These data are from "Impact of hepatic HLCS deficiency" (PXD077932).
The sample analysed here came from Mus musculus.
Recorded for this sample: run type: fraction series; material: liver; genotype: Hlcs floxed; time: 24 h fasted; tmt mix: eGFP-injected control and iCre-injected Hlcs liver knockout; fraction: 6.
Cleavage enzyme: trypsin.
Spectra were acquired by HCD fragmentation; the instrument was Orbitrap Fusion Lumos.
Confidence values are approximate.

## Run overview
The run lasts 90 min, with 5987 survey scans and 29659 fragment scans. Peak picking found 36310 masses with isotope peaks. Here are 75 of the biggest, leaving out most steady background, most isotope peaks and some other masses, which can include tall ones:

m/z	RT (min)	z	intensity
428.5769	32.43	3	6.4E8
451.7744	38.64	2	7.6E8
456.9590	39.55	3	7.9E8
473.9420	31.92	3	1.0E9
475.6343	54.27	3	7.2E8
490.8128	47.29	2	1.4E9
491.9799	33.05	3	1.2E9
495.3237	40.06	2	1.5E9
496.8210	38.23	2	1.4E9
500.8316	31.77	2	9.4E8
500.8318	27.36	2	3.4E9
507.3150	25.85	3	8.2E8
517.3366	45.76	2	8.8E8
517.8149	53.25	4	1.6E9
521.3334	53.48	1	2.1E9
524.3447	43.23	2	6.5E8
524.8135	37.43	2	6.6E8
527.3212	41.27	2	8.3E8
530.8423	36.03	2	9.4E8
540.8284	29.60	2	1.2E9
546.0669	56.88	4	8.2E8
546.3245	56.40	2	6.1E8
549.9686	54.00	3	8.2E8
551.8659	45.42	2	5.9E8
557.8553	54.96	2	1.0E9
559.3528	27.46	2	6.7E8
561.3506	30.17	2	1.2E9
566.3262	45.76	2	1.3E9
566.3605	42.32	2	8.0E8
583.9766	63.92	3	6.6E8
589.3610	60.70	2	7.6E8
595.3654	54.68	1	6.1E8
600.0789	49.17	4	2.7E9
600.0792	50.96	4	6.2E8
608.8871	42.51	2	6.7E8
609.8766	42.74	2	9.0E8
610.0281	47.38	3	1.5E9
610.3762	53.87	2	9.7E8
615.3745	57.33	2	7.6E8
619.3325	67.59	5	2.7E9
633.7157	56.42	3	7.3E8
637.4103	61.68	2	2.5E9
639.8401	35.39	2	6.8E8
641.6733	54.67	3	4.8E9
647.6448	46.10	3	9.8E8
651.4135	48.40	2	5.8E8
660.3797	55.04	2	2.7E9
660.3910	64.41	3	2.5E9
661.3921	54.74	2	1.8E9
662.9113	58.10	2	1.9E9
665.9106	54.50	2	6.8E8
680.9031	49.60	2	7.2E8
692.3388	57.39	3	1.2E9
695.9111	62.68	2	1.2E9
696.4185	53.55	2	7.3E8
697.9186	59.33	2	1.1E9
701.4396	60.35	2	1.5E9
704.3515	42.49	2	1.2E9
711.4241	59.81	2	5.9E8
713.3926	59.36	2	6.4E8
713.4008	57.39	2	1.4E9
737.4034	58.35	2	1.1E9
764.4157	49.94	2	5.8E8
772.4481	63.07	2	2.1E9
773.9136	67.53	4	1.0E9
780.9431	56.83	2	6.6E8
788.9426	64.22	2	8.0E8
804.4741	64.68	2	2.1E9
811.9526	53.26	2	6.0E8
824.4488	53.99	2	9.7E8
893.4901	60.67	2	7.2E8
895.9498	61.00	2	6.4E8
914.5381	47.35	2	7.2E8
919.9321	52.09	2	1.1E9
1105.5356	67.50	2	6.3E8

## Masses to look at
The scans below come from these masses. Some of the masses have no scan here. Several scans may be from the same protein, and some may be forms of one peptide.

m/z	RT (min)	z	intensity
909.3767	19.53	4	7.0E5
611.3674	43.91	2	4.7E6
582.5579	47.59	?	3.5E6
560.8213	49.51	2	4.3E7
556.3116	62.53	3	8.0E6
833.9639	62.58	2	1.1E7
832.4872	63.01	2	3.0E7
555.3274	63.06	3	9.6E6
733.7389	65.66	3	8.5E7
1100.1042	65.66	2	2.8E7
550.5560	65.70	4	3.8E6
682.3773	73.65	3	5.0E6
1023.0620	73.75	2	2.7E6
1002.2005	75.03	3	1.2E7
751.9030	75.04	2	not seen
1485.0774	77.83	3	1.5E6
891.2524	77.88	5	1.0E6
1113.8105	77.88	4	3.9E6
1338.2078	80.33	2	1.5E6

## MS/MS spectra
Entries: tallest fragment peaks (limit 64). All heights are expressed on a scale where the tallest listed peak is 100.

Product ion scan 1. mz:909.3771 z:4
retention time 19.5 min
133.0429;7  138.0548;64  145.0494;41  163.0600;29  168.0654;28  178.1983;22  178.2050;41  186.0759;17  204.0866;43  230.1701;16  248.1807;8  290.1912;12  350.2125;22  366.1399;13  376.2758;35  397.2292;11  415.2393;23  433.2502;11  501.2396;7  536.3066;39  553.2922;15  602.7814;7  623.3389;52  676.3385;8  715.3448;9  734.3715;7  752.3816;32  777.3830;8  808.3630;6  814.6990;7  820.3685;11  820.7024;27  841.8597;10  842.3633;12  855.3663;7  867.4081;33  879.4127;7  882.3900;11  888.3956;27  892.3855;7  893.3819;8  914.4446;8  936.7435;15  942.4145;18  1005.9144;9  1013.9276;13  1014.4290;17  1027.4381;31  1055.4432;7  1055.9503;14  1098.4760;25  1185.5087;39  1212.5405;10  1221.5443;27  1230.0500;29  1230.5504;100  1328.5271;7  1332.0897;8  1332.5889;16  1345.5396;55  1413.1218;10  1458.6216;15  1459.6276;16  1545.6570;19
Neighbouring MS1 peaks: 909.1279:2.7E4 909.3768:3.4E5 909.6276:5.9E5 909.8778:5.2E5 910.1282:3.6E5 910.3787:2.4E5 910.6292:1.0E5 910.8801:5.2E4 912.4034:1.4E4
Possible identities: unassigned

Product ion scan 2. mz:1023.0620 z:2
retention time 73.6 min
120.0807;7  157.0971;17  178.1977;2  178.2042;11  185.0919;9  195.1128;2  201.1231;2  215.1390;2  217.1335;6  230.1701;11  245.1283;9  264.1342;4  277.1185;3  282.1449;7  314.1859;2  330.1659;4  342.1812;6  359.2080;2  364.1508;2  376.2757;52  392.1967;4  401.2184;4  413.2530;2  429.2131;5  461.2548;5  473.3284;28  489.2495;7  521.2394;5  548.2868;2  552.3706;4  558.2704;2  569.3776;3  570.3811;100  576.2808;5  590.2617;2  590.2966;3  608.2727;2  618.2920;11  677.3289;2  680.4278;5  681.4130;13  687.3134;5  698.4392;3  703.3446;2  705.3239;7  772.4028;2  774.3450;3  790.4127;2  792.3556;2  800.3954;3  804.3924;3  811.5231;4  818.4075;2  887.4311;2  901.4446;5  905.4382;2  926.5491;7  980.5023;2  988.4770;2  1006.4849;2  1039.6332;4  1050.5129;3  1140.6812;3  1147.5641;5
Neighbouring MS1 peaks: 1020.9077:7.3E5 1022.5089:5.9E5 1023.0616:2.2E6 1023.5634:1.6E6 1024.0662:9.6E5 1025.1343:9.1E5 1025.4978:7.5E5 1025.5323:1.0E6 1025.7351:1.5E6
Possible identities:
* SPPFFESLTLDLQPPK[TMT6plex]: 99%
Source protein: Cytoplasmic aconitate hydratase (Aco1, P28271)
Labelled peaks:
m/z 376.2757: y1
m/z 473.3284: y2
m/z 570.3811: y3
m/z 698.4392: y4
m/z 811.5231: y5
m/z 926.5491: y6
m/z 1039.6332: y7
m/z 1140.6812: y8
m/z 185.0919: b2
m/z 282.1449: b3
m/z 429.2131: b4
m/z 576.2808: b5
m/z 705.3239: b6
m/z 792.3556: b7
m/z 905.4382: b8
m/z 1006.4849: b9
m/z 552.3706: y3-H2O
m/z 680.4278: y4-H2O
m/z 681.4130: y4-NH3
m/z 264.1342: b3-H2O
m/z 558.2704: b5-H2O
m/z 687.3134: b6-H2O
m/z 774.3450: b7-H2O
m/z 887.4311: b8-H2O
m/z 988.4770: b9-H2O
m/z 157.0971: a2
m/z 401.2184: a4
m/z 548.2868: a5
m/z 677.3289: a6
m/z 195.1128: internal-PP
m/z 201.1231: internal-SL
m/z 215.1390: internal-LT
m/z 217.1335: internal-PF-CO
m/z 245.1283: internal-PF
m/z 277.1185: internal-FE
m/z 330.1659: internal-ESL
m/z 342.1812: internal-PPF
m/z 364.1508: internal-FES
m/z 392.1967: internal-PFF
m/z 489.2495: internal-PPFF
m/z 521.2394: internal-PFFE
m/z 608.2727: internal-PFFES
m/z 618.2920: internal-PPFFE
m/z 120.0807: immonium F
m/z 230.1701: intact tag

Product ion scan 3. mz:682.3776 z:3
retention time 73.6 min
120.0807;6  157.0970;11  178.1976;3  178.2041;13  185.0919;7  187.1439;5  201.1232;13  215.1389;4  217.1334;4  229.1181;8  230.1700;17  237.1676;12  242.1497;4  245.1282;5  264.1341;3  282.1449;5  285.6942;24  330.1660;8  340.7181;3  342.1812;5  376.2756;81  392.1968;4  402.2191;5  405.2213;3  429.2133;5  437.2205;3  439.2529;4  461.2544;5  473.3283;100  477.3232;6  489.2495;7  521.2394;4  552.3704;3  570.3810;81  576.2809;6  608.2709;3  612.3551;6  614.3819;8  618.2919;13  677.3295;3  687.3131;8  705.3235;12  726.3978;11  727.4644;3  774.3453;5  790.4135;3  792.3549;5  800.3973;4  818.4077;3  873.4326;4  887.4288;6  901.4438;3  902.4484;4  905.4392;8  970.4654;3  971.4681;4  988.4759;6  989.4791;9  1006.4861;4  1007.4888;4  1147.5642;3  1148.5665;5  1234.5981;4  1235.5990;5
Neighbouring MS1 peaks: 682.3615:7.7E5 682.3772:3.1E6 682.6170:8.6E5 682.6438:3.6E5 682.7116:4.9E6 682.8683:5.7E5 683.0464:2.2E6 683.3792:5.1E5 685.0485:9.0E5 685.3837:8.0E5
The same neutral mass as scan 2, at another charge and at about the same time. The peaks in common include scan 2's b5, b6, b7, b8, b9, y1, y2 and y3.
Possible identities:
* SPPFFESLTLDLQPPK[TMT6plex]: 99%
Source protein: Cytoplasmic aconitate hydratase (Aco1, P28271)
Labelled peaks:
m/z 376.2756: y1
m/z 473.3283: y2
m/z 237.1676: y2²⁺
m/z 570.3810: y3
m/z 285.6942: y3²⁺
m/z 185.0919: b2
m/z 282.1449: b3
m/z 429.2133: b4
m/z 576.2809: b5
m/z 705.3235: b6
m/z 792.3549: b7
m/z 905.4392: b8
m/z 1006.4861: b9
m/z 1234.5981: b11
m/z 552.3704: y3-H2O
m/z 264.1341: b3-H2O
m/z 687.3131: b6-H2O
m/z 774.3453: b7-H2O
m/z 887.4288: b8-H2O
m/z 988.4759: b9-H2O
m/z 157.0970: a2
m/z 677.3295: a6
m/z 187.1439: internal-LT-CO
m/z 201.1232: internal-SL
m/z 215.1389: internal-LT
m/z 217.1334: internal-PF-CO
m/z 229.1181: internal-LD
m/z 242.1497: internal-LQ
m/z 245.1282: internal-PF
m/z 330.1660: internal-ESL
m/z 342.1812: internal-PPF
m/z 392.1968: internal-PFF
m/z 489.2495: internal-PPFF
m/z 521.2394: internal-PFFE
m/z 608.2709: internal-PFFES
m/z 618.2919: internal-PPFFE
m/z 120.0807: immonium F
m/z 230.1700: intact tag
m/z 1007.4888: b9 isotope
m/z 1235.5990: b11 isotope

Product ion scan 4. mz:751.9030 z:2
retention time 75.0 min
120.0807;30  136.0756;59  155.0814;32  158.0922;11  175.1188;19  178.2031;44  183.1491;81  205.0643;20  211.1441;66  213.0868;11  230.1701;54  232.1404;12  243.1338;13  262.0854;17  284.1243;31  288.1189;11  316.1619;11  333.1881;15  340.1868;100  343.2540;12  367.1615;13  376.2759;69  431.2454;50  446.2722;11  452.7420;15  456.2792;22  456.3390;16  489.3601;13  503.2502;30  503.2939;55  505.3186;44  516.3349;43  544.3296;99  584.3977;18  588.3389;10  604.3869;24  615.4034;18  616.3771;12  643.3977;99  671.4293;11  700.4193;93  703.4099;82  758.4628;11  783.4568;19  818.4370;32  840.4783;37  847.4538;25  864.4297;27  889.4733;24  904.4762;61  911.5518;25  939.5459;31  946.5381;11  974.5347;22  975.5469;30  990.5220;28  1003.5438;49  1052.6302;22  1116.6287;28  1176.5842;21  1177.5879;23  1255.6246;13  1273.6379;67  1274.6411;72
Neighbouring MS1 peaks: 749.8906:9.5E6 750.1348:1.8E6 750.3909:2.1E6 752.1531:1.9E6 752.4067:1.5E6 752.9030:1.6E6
Possible identities:
* [TMT6plex]-PGETADSLGLTGR: 99%
Source protein: Cytoplasmic aconitate hydratase (Aco1, P28271)
Labelled peaks:
m/z 175.1188: y1
m/z 232.1404: y2
m/z 333.1881: y3
m/z 446.2722: y4
m/z 503.2939: y5
m/z 616.3771: y6
m/z 703.4099: y7
m/z 818.4370: y8
m/z 889.4733: y9
m/z 990.5220: y10
m/z 1176.5842: y12
m/z 158.0922: y1-NH3
m/z 316.1619: y3-NH3
m/z 230.1701: intact tag
m/z 1177.5879: y12 isotope

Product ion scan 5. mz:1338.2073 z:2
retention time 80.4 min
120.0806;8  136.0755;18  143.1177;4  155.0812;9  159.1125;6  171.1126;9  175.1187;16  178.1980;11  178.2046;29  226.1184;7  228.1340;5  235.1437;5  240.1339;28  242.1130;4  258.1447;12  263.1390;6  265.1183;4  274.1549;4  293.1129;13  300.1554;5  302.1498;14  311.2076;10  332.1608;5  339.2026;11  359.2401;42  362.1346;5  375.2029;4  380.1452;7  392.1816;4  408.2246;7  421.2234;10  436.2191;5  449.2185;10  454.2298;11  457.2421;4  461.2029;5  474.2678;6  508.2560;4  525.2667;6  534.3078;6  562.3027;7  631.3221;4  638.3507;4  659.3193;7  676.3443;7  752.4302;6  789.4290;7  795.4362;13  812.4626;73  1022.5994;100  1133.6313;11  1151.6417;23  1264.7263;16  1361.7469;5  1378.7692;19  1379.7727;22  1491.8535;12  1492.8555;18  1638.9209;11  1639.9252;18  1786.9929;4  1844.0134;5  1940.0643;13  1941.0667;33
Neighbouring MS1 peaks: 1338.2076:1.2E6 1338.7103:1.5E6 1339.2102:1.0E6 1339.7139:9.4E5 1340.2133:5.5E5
Possible identities:
* VASVYESPGFFLNLEPIPGALDALR: 99%
Source protein: 5'(3')-deoxyribonucleotidase, cytosolic type (Nt5c, Q9JM14)
Labelled peaks:
m/z 175.1187: y1
m/z 359.2401: y3
m/z 474.2678: y4
m/z 812.4626: y8
m/z 1022.5994: y10
m/z 1151.6417: y11
m/z 1264.7263: y12
m/z 1378.7692: y13
m/z 1491.8535: y14
m/z 1638.9209: y15
m/z 1940.0643: y18
m/z 171.1126: b2
m/z 258.1447: b3
m/z 457.2421: y4-NH3
m/z 795.4362: y8-NH3
m/z 1133.6313: y11-H2O
m/z 1361.7469: y13-NH3
m/z 240.1339: b3-H2O
m/z 339.2026: b4-H2O
m/z 143.1177: a2
m/z 155.0812: internal-PG
m/z 226.1184: internal-PGA
m/z 228.1340: internal-LN
m/z 235.1437: internal-VY-CO
m/z 242.1130: internal-SPG
m/z 263.1390: internal-VY
m/z 265.1183: internal-YE-CO
m/z 293.1129: internal-YE
m/z 300.1554: internal-ALD
m/z 302.1498: internal-PGF
m/z 362.1346: internal-YES-H2O
m/z 375.2029: internal-FLN
m/z 380.1452: internal-YES
m/z 392.1816: internal-VYE
m/z 449.2185: internal-PGFF
m/z 454.2298: internal-NLEP
m/z 525.2667: internal-PGALDA
m/z 562.3027: internal-PGFFL
m/z 676.3443: internal-PGFFLN
m/z 120.0806: immonium F
m/z 136.0755: immonium Y
m/z 1379.7727: y13 isotope
m/z 1492.8555: y14 isotope
m/z 1639.9252: y15 isotope

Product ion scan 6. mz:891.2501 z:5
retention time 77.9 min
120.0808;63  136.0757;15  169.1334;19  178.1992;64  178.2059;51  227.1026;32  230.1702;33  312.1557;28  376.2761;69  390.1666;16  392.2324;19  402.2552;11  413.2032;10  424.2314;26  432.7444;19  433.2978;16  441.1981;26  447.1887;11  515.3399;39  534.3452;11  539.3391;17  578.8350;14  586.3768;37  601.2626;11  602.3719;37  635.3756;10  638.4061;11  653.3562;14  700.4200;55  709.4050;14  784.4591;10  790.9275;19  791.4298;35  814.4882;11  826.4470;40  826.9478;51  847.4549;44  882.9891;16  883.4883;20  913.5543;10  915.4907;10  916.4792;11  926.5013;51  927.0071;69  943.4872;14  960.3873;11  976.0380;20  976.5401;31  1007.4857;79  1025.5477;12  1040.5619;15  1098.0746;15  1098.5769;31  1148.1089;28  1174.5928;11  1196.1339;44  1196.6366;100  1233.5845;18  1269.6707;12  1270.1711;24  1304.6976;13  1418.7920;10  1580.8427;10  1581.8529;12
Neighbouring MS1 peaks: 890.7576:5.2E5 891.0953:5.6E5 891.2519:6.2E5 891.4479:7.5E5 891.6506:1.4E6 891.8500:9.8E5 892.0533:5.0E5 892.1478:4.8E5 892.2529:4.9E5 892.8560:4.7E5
Possible identities:
* [TMT6plex]-ATIANM[Oxidation]C[Carbamidomethyl]PEYGATAAFFPVDEVSIAYLLQTGREEDK[TMT6plex]: 99%
Source protein: Cytoplasmic aconitate hydratase (Aco1, P28271)
Labelled peaks:
m/z 376.2761: y1
m/z 1304.6976: y9
m/z 1580.8427: y11
m/z 790.9275: y11²⁺
m/z 826.4470: y12²⁺
m/z 882.9891: y13²⁺
m/z 926.5013: y14²⁺
m/z 976.0380: y15²⁺
m/z 1040.5619: y16²⁺
m/z 1098.0746: y17²⁺
m/z 1196.1339: y19²⁺
m/z 1269.6707: y20²⁺
m/z 402.2552: b2
m/z 515.3399: b3
m/z 586.3768: b4
m/z 700.4200: b5
m/z 847.4549: b6
m/z 1007.4857: b7
m/z 1233.5845: b9
m/z 1174.5928: y8-NH3
m/z 943.4872: b7-CH4SO
m/z 227.1026: internal-PE
m/z 312.1557: internal-PVD
m/z 390.1666: internal-PEY
m/z 441.1981: internal-PVDE
m/z 447.1887: internal-PEYG
m/z 120.0808: immonium F
m/z 136.0757: immonium Y
m/z 230.1702: intact tag
m/z 791.4298: y11²⁺ isotope
m/z 826.9478: y12²⁺ isotope
m/z 883.4883: y13²⁺ isotope
m/z 927.0071: y14²⁺ isotope
m/z 976.5401: y15²⁺ isotope
m/z 1098.5769: y17²⁺ isotope
m/z 1196.6366: y19²⁺ isotope
m/z 1270.1711: y20²⁺ isotope
m/z 1581.8529: y11 isotope

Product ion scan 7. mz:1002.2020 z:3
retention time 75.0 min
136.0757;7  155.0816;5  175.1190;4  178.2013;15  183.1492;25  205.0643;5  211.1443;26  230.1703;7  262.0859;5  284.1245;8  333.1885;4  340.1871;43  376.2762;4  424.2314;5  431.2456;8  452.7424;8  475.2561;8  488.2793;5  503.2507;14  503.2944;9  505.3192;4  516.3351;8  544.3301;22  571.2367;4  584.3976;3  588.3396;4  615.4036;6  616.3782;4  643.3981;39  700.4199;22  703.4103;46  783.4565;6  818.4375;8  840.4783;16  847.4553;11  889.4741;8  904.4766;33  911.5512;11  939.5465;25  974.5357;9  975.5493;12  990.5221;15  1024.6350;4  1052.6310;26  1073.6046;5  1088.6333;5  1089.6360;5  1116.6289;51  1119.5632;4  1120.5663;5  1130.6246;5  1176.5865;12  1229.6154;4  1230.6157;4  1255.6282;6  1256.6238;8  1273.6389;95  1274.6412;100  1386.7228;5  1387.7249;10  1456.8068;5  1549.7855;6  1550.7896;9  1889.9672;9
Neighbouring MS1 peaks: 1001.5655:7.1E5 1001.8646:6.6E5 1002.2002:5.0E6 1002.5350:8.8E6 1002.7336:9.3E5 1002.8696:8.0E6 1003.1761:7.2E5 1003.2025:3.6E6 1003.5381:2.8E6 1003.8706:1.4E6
Relative to scan 4, this peptide measures about 1501.79 Da heavier. Recurring here: scan 4's y3, y5, y6, y7, y8, y9, y10 and y12.
Possible identities:
* [TMT6plex]-SNLVGM[Oxidation]GVIPLEYLPGETADSLGLTGR: 99%
Source protein: Cytoplasmic aconitate hydratase (Aco1, P28271)
Labelled peaks:
m/z 175.1190: y1
m/z 333.1885: y3
m/z 503.2944: y5
m/z 616.3782: y6
m/z 703.4103: y7
m/z 818.4375: y8
m/z 889.4741: y9
m/z 990.5221: y10
m/z 1119.5632: y11
m/z 1176.5865: y12
m/z 1273.6389: y13
m/z 1386.7228: y14
m/z 1549.7855: y15
m/z 431.2456: b2
m/z 544.3301: b3
m/z 643.3981: b4
m/z 700.4199: b5
m/z 847.4553: b6
m/z 904.4766: b7
m/z 1116.6289: b9
m/z 1255.6282: y13-H2O
m/z 1256.6238: y13-NH3
m/z 783.4565: b6-CH4SO
m/z 840.4783: b7-CH4SO
m/z 939.5465: b8-CH4SO
m/z 1052.6310: b9-CH4SO
m/z 516.3351: a3
m/z 615.4036: a4
m/z 1088.6333: a9
m/z 155.0816: internal-PG
m/z 183.1492: internal-IP-CO
m/z 205.0643: internal-GM[Oxidation]
m/z 211.1443: internal-IP
m/z 262.0859: internal-GM[Oxidation]G
m/z 284.1245: internal-PGE
m/z 340.1871: internal-PLE
m/z 503.2507: internal-PLEY
m/z 571.2367: internal-PGETAD
m/z 136.0757: immonium Y
m/z 230.1703: intact tag
m/z 1089.6360: a9 isotope
m/z 1120.5663: y11 isotope
m/z 1274.6412: y13 isotope
m/z 1550.7896: y15 isotope
Probable co-eluting peptide: [TMT6plex]-ILQSSSEVGYDAM[Oxidation]LGDFVNMVEK[TMT6plex]/3 at m/z 1002.84, with y1 376.2762, y2 505.3192, b3 584.3976, b7 974.5357, b8 1073.6046, b9 1130.6246

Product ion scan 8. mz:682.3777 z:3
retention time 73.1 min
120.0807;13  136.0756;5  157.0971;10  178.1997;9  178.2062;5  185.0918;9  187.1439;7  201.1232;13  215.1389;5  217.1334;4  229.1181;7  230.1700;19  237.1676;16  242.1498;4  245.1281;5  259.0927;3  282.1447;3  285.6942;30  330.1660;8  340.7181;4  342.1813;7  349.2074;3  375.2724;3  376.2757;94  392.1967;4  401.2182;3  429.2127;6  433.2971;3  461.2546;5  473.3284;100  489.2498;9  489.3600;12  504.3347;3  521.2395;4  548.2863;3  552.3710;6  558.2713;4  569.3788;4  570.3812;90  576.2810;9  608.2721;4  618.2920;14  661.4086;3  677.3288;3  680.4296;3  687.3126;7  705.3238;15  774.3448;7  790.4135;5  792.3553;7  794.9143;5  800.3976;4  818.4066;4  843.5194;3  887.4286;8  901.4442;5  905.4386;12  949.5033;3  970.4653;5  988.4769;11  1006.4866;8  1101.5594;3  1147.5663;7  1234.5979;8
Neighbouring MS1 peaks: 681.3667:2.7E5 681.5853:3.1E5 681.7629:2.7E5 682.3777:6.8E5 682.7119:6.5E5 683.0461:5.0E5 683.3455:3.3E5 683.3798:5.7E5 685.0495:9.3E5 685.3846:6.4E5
The same precursor as scan 3 and at about the same time. Recurring here: that scan's b8, b9, b11, y1, y2, y2²⁺, y3 and y3²⁺.
Possible identities:
* SPPFFESLTLDLQPPK[TMT6plex]: 99%
Source protein: Cytoplasmic aconitate hydratase (Aco1, P28271)
Labelled peaks:
m/z 376.2757: y1
m/z 473.3284: y2
m/z 237.1676: y2²⁺
m/z 570.3812: y3
m/z 285.6942: y3²⁺
m/z 185.0918: b2
m/z 282.1447: b3
m/z 429.2127: b4
m/z 576.2810: b5
m/z 705.3238: b6
m/z 792.3553: b7
m/z 905.4386: b8
m/z 1006.4866: b9
m/z 1234.5979: b11
m/z 552.3710: y3-H2O
m/z 680.4296: y4-H2O
m/z 558.2713: b5-H2O
m/z 687.3126: b6-H2O
m/z 774.3448: b7-H2O
m/z 887.4286: b8-H2O
m/z 988.4769: b9-H2O
m/z 1101.5594: b10-H2O
m/z 157.0971: a2
m/z 401.2182: a4
m/z 548.2863: a5
m/z 677.3288: a6
m/z 187.1439: internal-LT-CO
m/z 201.1232: internal-SL
m/z 215.1389: internal-LT
m/z 217.1334: internal-PF-CO
m/z 229.1181: internal-LD
m/z 242.1498: internal-LQ
m/z 245.1281: internal-PF
m/z 330.1660: internal-ESL
m/z 342.1813: internal-PPF
m/z 392.1967: internal-PFF
m/z 489.2498: internal-PPFF
m/z 521.2395: internal-PFFE
m/z 608.2721: internal-PFFES
m/z 618.2920: internal-PPFFE
m/z 120.0807: immonium F
m/z 230.1700: intact tag

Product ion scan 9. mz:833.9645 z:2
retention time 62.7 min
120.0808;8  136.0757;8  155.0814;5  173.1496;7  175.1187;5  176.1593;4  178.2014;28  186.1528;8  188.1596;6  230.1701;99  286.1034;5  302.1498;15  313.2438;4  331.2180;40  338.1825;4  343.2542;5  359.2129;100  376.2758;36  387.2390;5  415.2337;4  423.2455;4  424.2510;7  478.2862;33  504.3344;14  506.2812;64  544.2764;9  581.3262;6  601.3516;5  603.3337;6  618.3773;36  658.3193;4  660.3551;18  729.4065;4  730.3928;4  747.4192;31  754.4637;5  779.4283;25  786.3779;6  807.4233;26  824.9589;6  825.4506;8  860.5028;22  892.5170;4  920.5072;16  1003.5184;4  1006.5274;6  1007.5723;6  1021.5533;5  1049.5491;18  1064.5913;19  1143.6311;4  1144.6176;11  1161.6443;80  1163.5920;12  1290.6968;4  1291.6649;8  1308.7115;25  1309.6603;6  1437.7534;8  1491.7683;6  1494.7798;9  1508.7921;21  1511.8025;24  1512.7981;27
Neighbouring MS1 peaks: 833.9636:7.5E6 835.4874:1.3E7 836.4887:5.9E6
Possible identities:
* [TMT6plex]-EFPGFLENQK[TMT6plex]: 99%
Source protein: Protein S100-A10 (S100a10, P08207)
Labelled peaks:
m/z 376.2758: y1
m/z 504.3344: y2
m/z 618.3773: y3
m/z 747.4192: y4
m/z 860.5028: y5
m/z 1007.5723: y6
m/z 1064.5913: y7
m/z 1161.6443: y8
m/z 581.3262: y8²⁺
m/z 1308.7115: y9
m/z 359.2129: b1
m/z 506.2812: b2
m/z 603.3337: b3
m/z 660.3551: b4
m/z 807.4233: b5
m/z 920.5072: b6
m/z 1049.5491: b7
m/z 1163.5920: b8
m/z 601.3516: y3-NH3
m/z 729.4065: y4-H2O
m/z 730.3928: y4-NH3
m/z 1143.6311: y8-H2O
m/z 1144.6176: y8-NH3
m/z 1290.6968: y9-H2O
m/z 331.2180: a1
m/z 478.2862: a2
m/z 779.4283: a5
m/z 892.5170: a6
m/z 1021.5533: a7
m/z 824.9589: precursor-H2O²⁺
m/z 825.4506: precursor-NH3²⁺
m/z 155.0814: internal-PG
m/z 302.1498: internal-FPG
m/z 415.2337: internal-PGFL
m/z 544.2764: internal-PGFLE
m/z 658.3193: internal-PGFLEN
m/z 120.0808: immonium F
m/z 230.1701: intact tag

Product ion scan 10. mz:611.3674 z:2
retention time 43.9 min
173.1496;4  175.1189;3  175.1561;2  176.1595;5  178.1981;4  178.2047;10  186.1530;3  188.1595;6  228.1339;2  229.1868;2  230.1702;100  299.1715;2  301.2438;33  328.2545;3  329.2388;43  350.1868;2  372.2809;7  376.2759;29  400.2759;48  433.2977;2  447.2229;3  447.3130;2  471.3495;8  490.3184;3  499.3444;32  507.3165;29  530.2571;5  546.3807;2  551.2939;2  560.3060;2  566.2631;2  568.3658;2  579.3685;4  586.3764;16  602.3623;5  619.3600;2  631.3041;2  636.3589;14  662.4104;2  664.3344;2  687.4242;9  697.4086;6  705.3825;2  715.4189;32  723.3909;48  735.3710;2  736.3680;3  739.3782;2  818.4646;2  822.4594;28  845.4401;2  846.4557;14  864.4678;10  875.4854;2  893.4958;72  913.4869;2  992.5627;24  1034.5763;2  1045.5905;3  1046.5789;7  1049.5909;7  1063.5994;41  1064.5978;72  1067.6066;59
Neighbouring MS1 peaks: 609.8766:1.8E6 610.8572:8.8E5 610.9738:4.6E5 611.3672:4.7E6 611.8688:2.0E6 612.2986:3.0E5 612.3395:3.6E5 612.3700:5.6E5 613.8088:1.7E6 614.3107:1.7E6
Possible identities:
* [TMT6plex]-VAVSEMK[TMT6plex]: 99%
Source protein: Cytoplasmic aconitate hydratase (Aco1, P28271)
Labelled peaks:
m/z 376.2759: y1
m/z 507.3165: y2
m/z 636.3589: y3
m/z 723.3909: y4
m/z 822.4594: y5
m/z 893.4958: y6
m/z 329.2388: b1
m/z 400.2759: b2
m/z 499.3444: b3
m/z 586.3764: b4
m/z 715.4189: b5
m/z 846.4557: b6
m/z 705.3825: y4-H2O
m/z 875.4854: y6-H2O
m/z 568.3658: b4-H2O
m/z 697.4086: b5-H2O
m/z 301.2438: a1
m/z 372.2809: a2
m/z 471.3495: a3
m/z 687.4242: a5
m/z 818.4646: a6
m/z 602.3623: precursor-H2O²⁺
m/z 230.1702: intact tag

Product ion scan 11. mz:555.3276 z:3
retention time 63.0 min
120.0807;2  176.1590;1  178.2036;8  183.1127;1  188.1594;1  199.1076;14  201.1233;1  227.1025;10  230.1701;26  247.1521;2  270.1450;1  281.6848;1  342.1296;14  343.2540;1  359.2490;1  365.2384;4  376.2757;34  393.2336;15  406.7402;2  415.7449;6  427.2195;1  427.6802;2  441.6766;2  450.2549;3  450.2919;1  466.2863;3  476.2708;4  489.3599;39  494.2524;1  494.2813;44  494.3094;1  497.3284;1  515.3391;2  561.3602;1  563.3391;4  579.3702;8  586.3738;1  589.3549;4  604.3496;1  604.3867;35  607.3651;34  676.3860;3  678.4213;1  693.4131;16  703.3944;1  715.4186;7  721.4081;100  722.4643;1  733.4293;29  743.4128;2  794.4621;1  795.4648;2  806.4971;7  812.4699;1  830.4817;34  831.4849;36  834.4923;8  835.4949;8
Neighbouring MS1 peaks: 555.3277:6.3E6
Possible identities:
* [TMT6plex]-YTINIPEDLK[TMT6plex]: 99%
Source protein: Cytoplasmic aconitate hydratase (Aco1, P28271)
Labelled peaks:
m/z 376.2757: y1
m/z 489.3599: y2
m/z 604.3867: y3
m/z 733.4293: y4
m/z 830.4817: y5
m/z 415.7449: y5²⁺
m/z 393.2336: b1
m/z 494.2813: b2
m/z 607.3651: b3
m/z 721.4081: b4
m/z 834.4923: b5
m/z 359.2490: y1-NH3
m/z 586.3738: y3-H2O
m/z 715.4186: y4-H2O
m/z 812.4699: y5-H2O
m/z 406.7402: y5-H2O²⁺
m/z 476.2708: b2-H2O
m/z 589.3549: b3-H2O
m/z 703.3944: b4-H2O
m/z 365.2384: a1
m/z 466.2863: a2
m/z 579.3702: a3
m/z 693.4131: a4
m/z 806.4971: a5
m/z 199.1076: internal-PE-CO
m/z 227.1025: internal-PE
m/z 342.1296: internal-PED
m/z 230.1701: intact tag
m/z 831.4849: y5 isotope
m/z 835.4949: b5 isotope

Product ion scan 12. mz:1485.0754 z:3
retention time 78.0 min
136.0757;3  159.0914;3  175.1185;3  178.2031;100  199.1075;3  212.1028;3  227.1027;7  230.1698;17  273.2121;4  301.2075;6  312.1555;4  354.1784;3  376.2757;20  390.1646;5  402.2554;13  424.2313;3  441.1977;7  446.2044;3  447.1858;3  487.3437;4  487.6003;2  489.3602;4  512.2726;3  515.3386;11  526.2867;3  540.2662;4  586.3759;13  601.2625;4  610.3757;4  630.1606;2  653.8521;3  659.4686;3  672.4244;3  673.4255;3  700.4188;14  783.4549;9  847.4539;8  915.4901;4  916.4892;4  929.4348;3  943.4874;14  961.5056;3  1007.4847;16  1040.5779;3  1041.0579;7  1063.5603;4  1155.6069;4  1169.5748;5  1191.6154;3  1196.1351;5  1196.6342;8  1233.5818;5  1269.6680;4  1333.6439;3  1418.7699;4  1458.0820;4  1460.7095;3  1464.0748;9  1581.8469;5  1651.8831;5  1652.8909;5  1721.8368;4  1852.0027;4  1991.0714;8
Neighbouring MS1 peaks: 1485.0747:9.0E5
Possible identities:
* [TMT6plex]-ATIANM[Oxidation]C[Carbamidomethyl]PEYGATAAFFPVDEVSIAYLLQTGREEDK[TMT6plex] as its M+1 isotope: 90%
Source protein: Cytoplasmic aconitate hydratase (Aco1, P28271)
Labelled peaks:
m/z 376.2757: y1
m/z 1063.5603: y7
m/z 1191.6154: y8
m/z 1651.8831: y12
m/z 1852.0027: y14
m/z 1196.1351: y19²⁺
m/z 1269.6680: y20²⁺
m/z 301.2075: b1
m/z 402.2554: b2
m/z 515.3386: b3
m/z 586.3759: b4
m/z 700.4188: b5
m/z 847.4539: b6
m/z 1007.4847: b7
m/z 1233.5818: b9
m/z 783.4549: b6-CH4SO
m/z 943.4874: b7-CH4SO
m/z 1169.5748: b9-CH4SO
m/z 1460.7095: b12-CH4SO
m/z 273.2121: a1
m/z 487.3437: a3
m/z 672.4244: a5
m/z 312.1555: internal-PVD
m/z 390.1646: internal-PEY
m/z 441.1977: internal-PVDE
m/z 446.2044: internal-IANM[Oxidation]
m/z 447.1858: internal-PEYG
m/z 540.2662: internal-PVDEV
m/z 136.0757: immonium Y
m/z 230.1698: intact tag
m/z 673.4255: a5 isotope
m/z 1196.6342: y19²⁺ isotope
m/z 1652.8909: y12 isotope

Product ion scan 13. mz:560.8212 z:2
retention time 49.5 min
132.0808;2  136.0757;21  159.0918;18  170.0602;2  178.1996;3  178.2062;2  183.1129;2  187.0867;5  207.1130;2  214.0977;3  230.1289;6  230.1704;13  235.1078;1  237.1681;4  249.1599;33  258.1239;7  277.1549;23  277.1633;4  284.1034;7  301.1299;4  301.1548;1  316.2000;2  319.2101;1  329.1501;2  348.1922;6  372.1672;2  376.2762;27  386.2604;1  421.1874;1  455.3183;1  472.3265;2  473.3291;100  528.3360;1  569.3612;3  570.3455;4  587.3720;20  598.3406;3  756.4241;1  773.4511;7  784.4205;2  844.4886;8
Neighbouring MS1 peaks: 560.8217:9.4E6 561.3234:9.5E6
Possible identities:
* LYAWNPK[TMT6plex]: 99%
Source protein: Cytoplasmic aconitate hydratase (Aco1, P28271)
Labelled peaks:
m/z 376.2762: y1
m/z 473.3291: y2
m/z 587.3720: y3
m/z 773.4511: y4
m/z 844.4886: y5
m/z 277.1549: b2
m/z 348.1922: b3
m/z 455.3183: y2-H2O
m/z 569.3612: y3-H2O
m/z 570.3455: y3-NH3
m/z 756.4241: y4-NH3
m/z 249.1599: a2
m/z 207.1130: internal-YA-CO
m/z 230.1289: internal-AW-CO
m/z 235.1078: internal-YA
m/z 258.1239: internal-AW
m/z 301.1299: internal-WN
m/z 372.1672: internal-AWN
m/z 421.1874: internal-YAW
m/z 136.0757: immonium Y
m/z 159.0918: immonium W
m/z 230.1704: intact tag

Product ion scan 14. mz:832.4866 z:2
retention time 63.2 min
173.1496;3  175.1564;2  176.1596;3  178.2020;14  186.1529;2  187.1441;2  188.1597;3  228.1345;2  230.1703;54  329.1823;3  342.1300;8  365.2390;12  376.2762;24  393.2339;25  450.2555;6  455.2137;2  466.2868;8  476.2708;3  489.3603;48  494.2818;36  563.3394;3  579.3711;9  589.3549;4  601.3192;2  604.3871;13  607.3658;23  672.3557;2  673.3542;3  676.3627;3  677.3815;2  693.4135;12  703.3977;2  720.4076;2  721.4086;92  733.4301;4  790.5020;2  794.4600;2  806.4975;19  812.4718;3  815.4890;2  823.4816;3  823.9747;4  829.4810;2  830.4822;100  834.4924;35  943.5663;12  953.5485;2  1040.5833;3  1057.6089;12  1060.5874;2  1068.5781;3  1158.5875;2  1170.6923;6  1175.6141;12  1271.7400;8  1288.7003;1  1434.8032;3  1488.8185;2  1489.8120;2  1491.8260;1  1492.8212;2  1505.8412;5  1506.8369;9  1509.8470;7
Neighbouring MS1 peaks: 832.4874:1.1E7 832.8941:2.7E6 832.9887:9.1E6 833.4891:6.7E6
Same neutral mass as scan 11, at another charge and at about the same time. The peaks in common include that scan's b3, b4, b5, y1, y2, y3, y4 and y5.
Possible identities:
* [TMT6plex]-YTINIPEDLK[TMT6plex]: 99%
Source protein: Cytoplasmic aconitate hydratase (Aco1, P28271)
Labelled peaks:
m/z 376.2762: y1
m/z 489.3603: y2
m/z 604.3871: y3
m/z 733.4301: y4
m/z 830.4822: y5
m/z 943.5663: y6
m/z 1057.6089: y7
m/z 1170.6923: y8
m/z 1271.7400: y9
m/z 393.2339: b1
m/z 494.2818: b2
m/z 607.3658: b3
m/z 721.4086: b4
m/z 834.4924: b5
m/z 1060.5874: b7
m/z 1175.6141: b8
m/z 1288.7003: b9
m/z 812.4718: y5-H2O
m/z 1040.5833: y7-NH3
m/z 476.2708: b2-H2O
m/z 589.3549: b3-H2O
m/z 703.3977: b4-H2O
m/z 1158.5875: b8-NH3
m/z 365.2390: a1
m/z 466.2868: a2
m/z 579.3711: a3
m/z 693.4135: a4
m/z 806.4975: a5
m/z 823.4816: precursor-H2O²⁺
m/z 823.9747: precursor-NH3²⁺
m/z 228.1345: internal-IN
m/z 329.1823: internal-TIN
m/z 342.1300: internal-PED
m/z 455.2137: internal-IPED
m/z 230.1703: intact tag

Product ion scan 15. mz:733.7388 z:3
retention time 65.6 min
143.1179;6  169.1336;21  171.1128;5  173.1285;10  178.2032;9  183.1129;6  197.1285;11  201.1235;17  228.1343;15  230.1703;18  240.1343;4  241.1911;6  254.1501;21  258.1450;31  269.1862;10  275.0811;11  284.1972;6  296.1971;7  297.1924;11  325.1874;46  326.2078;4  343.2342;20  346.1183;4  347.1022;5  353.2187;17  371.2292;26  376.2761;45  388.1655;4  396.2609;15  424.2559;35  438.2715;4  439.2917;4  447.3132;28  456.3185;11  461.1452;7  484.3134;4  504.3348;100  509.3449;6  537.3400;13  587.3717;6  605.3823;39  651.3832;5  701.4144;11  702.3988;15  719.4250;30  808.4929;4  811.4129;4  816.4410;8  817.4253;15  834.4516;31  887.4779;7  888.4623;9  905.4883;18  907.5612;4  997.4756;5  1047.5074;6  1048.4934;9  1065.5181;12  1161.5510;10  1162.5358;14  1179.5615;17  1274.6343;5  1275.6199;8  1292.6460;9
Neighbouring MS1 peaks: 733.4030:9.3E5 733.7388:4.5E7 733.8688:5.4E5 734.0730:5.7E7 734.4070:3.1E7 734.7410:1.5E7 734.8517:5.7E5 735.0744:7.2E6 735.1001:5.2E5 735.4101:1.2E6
Possible identities:
* ISLGLPVGAVINC[Carbamidomethyl]ADNTGAK[TMT6plex]: 99%
Source protein: Large ribosomal subunit protein uL14 (Rpl23, P62830)
Labelled peaks:
m/z 376.2761: y1
m/z 447.3132: y2
m/z 504.3348: y3
m/z 605.3823: y4
m/z 719.4250: y5
m/z 834.4516: y6
m/z 905.4883: y7
m/z 1065.5181: y8
m/z 1179.5615: y9
m/z 1292.6460: y10
m/z 201.1235: b2
m/z 371.2292: b4
m/z 484.3134: b5
m/z 808.4929: b9
m/z 907.5612: b10
m/z 587.3717: y4-H2O
m/z 701.4144: y5-H2O
m/z 702.3988: y5-NH3
m/z 816.4410: y6-H2O
m/z 817.4253: y6-NH3
m/z 887.4779: y7-H2O
m/z 888.4623: y7-NH3
m/z 1047.5074: y8-H2O
m/z 1048.4934: y8-NH3
m/z 1161.5510: y9-H2O
m/z 1162.5358: y9-NH3
m/z 1274.6343: y10-H2O
m/z 1275.6199: y10-NH3
m/z 183.1129: b2-H2O
m/z 296.1971: b3-H2O
m/z 353.2187: b4-H2O
m/z 173.1285: a2
m/z 343.2342: a4
m/z 456.3185: a5
m/z 143.1179: internal-LG-CO
m/z 169.1336: internal-PV-CO
m/z 171.1128: internal-LG
m/z 197.1285: internal-PV
m/z 228.1343: internal-IN
m/z 240.1343: internal-SLG-H2O
m/z 254.1501: internal-PVG
m/z 258.1450: internal-SLG
m/z 275.0811: internal-NC[Carbamidomethyl]
m/z 284.1972: internal-LGL
m/z 325.1874: internal-PVGA
m/z 346.1183: internal-NC[Carbamidomethyl]A
m/z 347.1022: internal-C[Carbamidomethyl]AD
m/z 388.1655: internal-INC[Carbamidomethyl]
m/z 424.2559: internal-PVGAV
m/z 461.1452: internal-NC[Carbamidomethyl]AD
m/z 537.3400: internal-PVGAVI
m/z 230.1703: intact tag

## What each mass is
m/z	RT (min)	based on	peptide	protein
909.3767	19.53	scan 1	unlabelled	-
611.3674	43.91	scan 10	[TMT6plex]-VAVSEMK[TMT6plex]	Aco1
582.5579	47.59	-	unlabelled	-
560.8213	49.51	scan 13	LYAWNPK[TMT6plex]	Aco1
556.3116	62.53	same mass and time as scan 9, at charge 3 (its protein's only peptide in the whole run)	[TMT6plex]-EFPGFLENQK[TMT6plex]	S100a10 (rests on one peptide)
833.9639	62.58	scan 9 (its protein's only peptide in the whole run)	[TMT6plex]-EFPGFLENQK[TMT6plex]	S100a10 (rests on one peptide)
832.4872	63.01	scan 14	[TMT6plex]-YTINIPEDLK[TMT6plex]	Aco1
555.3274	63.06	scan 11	[TMT6plex]-YTINIPEDLK[TMT6plex]	Aco1
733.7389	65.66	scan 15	ISLGLPVGAVINC[Carbamidomethyl]ADNTGAK[TMT6plex]	Rpl23
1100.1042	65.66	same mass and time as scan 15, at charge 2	ISLGLPVGAVINC[Carbamidomethyl]ADNTGAK[TMT6plex]	Rpl23
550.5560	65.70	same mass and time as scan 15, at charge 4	ISLGLPVGAVINC[Carbamidomethyl]ADNTGAK[TMT6plex]	Rpl23
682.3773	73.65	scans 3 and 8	SPPFFESLTLDLQPPK[TMT6plex]	Aco1
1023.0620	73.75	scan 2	SPPFFESLTLDLQPPK[TMT6plex]	Aco1
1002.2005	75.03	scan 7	[TMT6plex]-SNLVGM[Oxidation]GVIPLEYLPGETADSLGLTGR	Aco1
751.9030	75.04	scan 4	[TMT6plex]-PGETADSLGLTGR	Aco1
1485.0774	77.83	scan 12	[TMT6plex]-ATIANM[Oxidation]C[Carbamidomethyl]PEYGATAAFFPVDEVSIAYLLQTGREEDK[TMT6plex] as its M+1 isotope	Aco1
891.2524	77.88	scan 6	[TMT6plex]-ATIANM[Oxidation]C[Carbamidomethyl]PEYGATAAFFPVDEVSIAYLLQTGREEDK[TMT6plex]	Aco1
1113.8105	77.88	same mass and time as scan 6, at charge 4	[TMT6plex]-ATIANM[Oxidation]C[Carbamidomethyl]PEYGATAAFFPVDEVSIAYLLQTGREEDK[TMT6plex]	Aco1
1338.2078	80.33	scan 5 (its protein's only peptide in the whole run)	VASVYESPGFFLNLEPIPGALDALR	Nt5c (rests on one peptide)

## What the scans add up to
- Scans 2, 3, 4, 6, 7, 8, 10, 11, 12, 13 and 14: 7 peptides of Cytoplasmic aconitate hydratase (Aco1, P28271). These scans cover residues 294-329, 380-386, 633-639, 645-660, 806-832 and 835-844 of its 889 residues.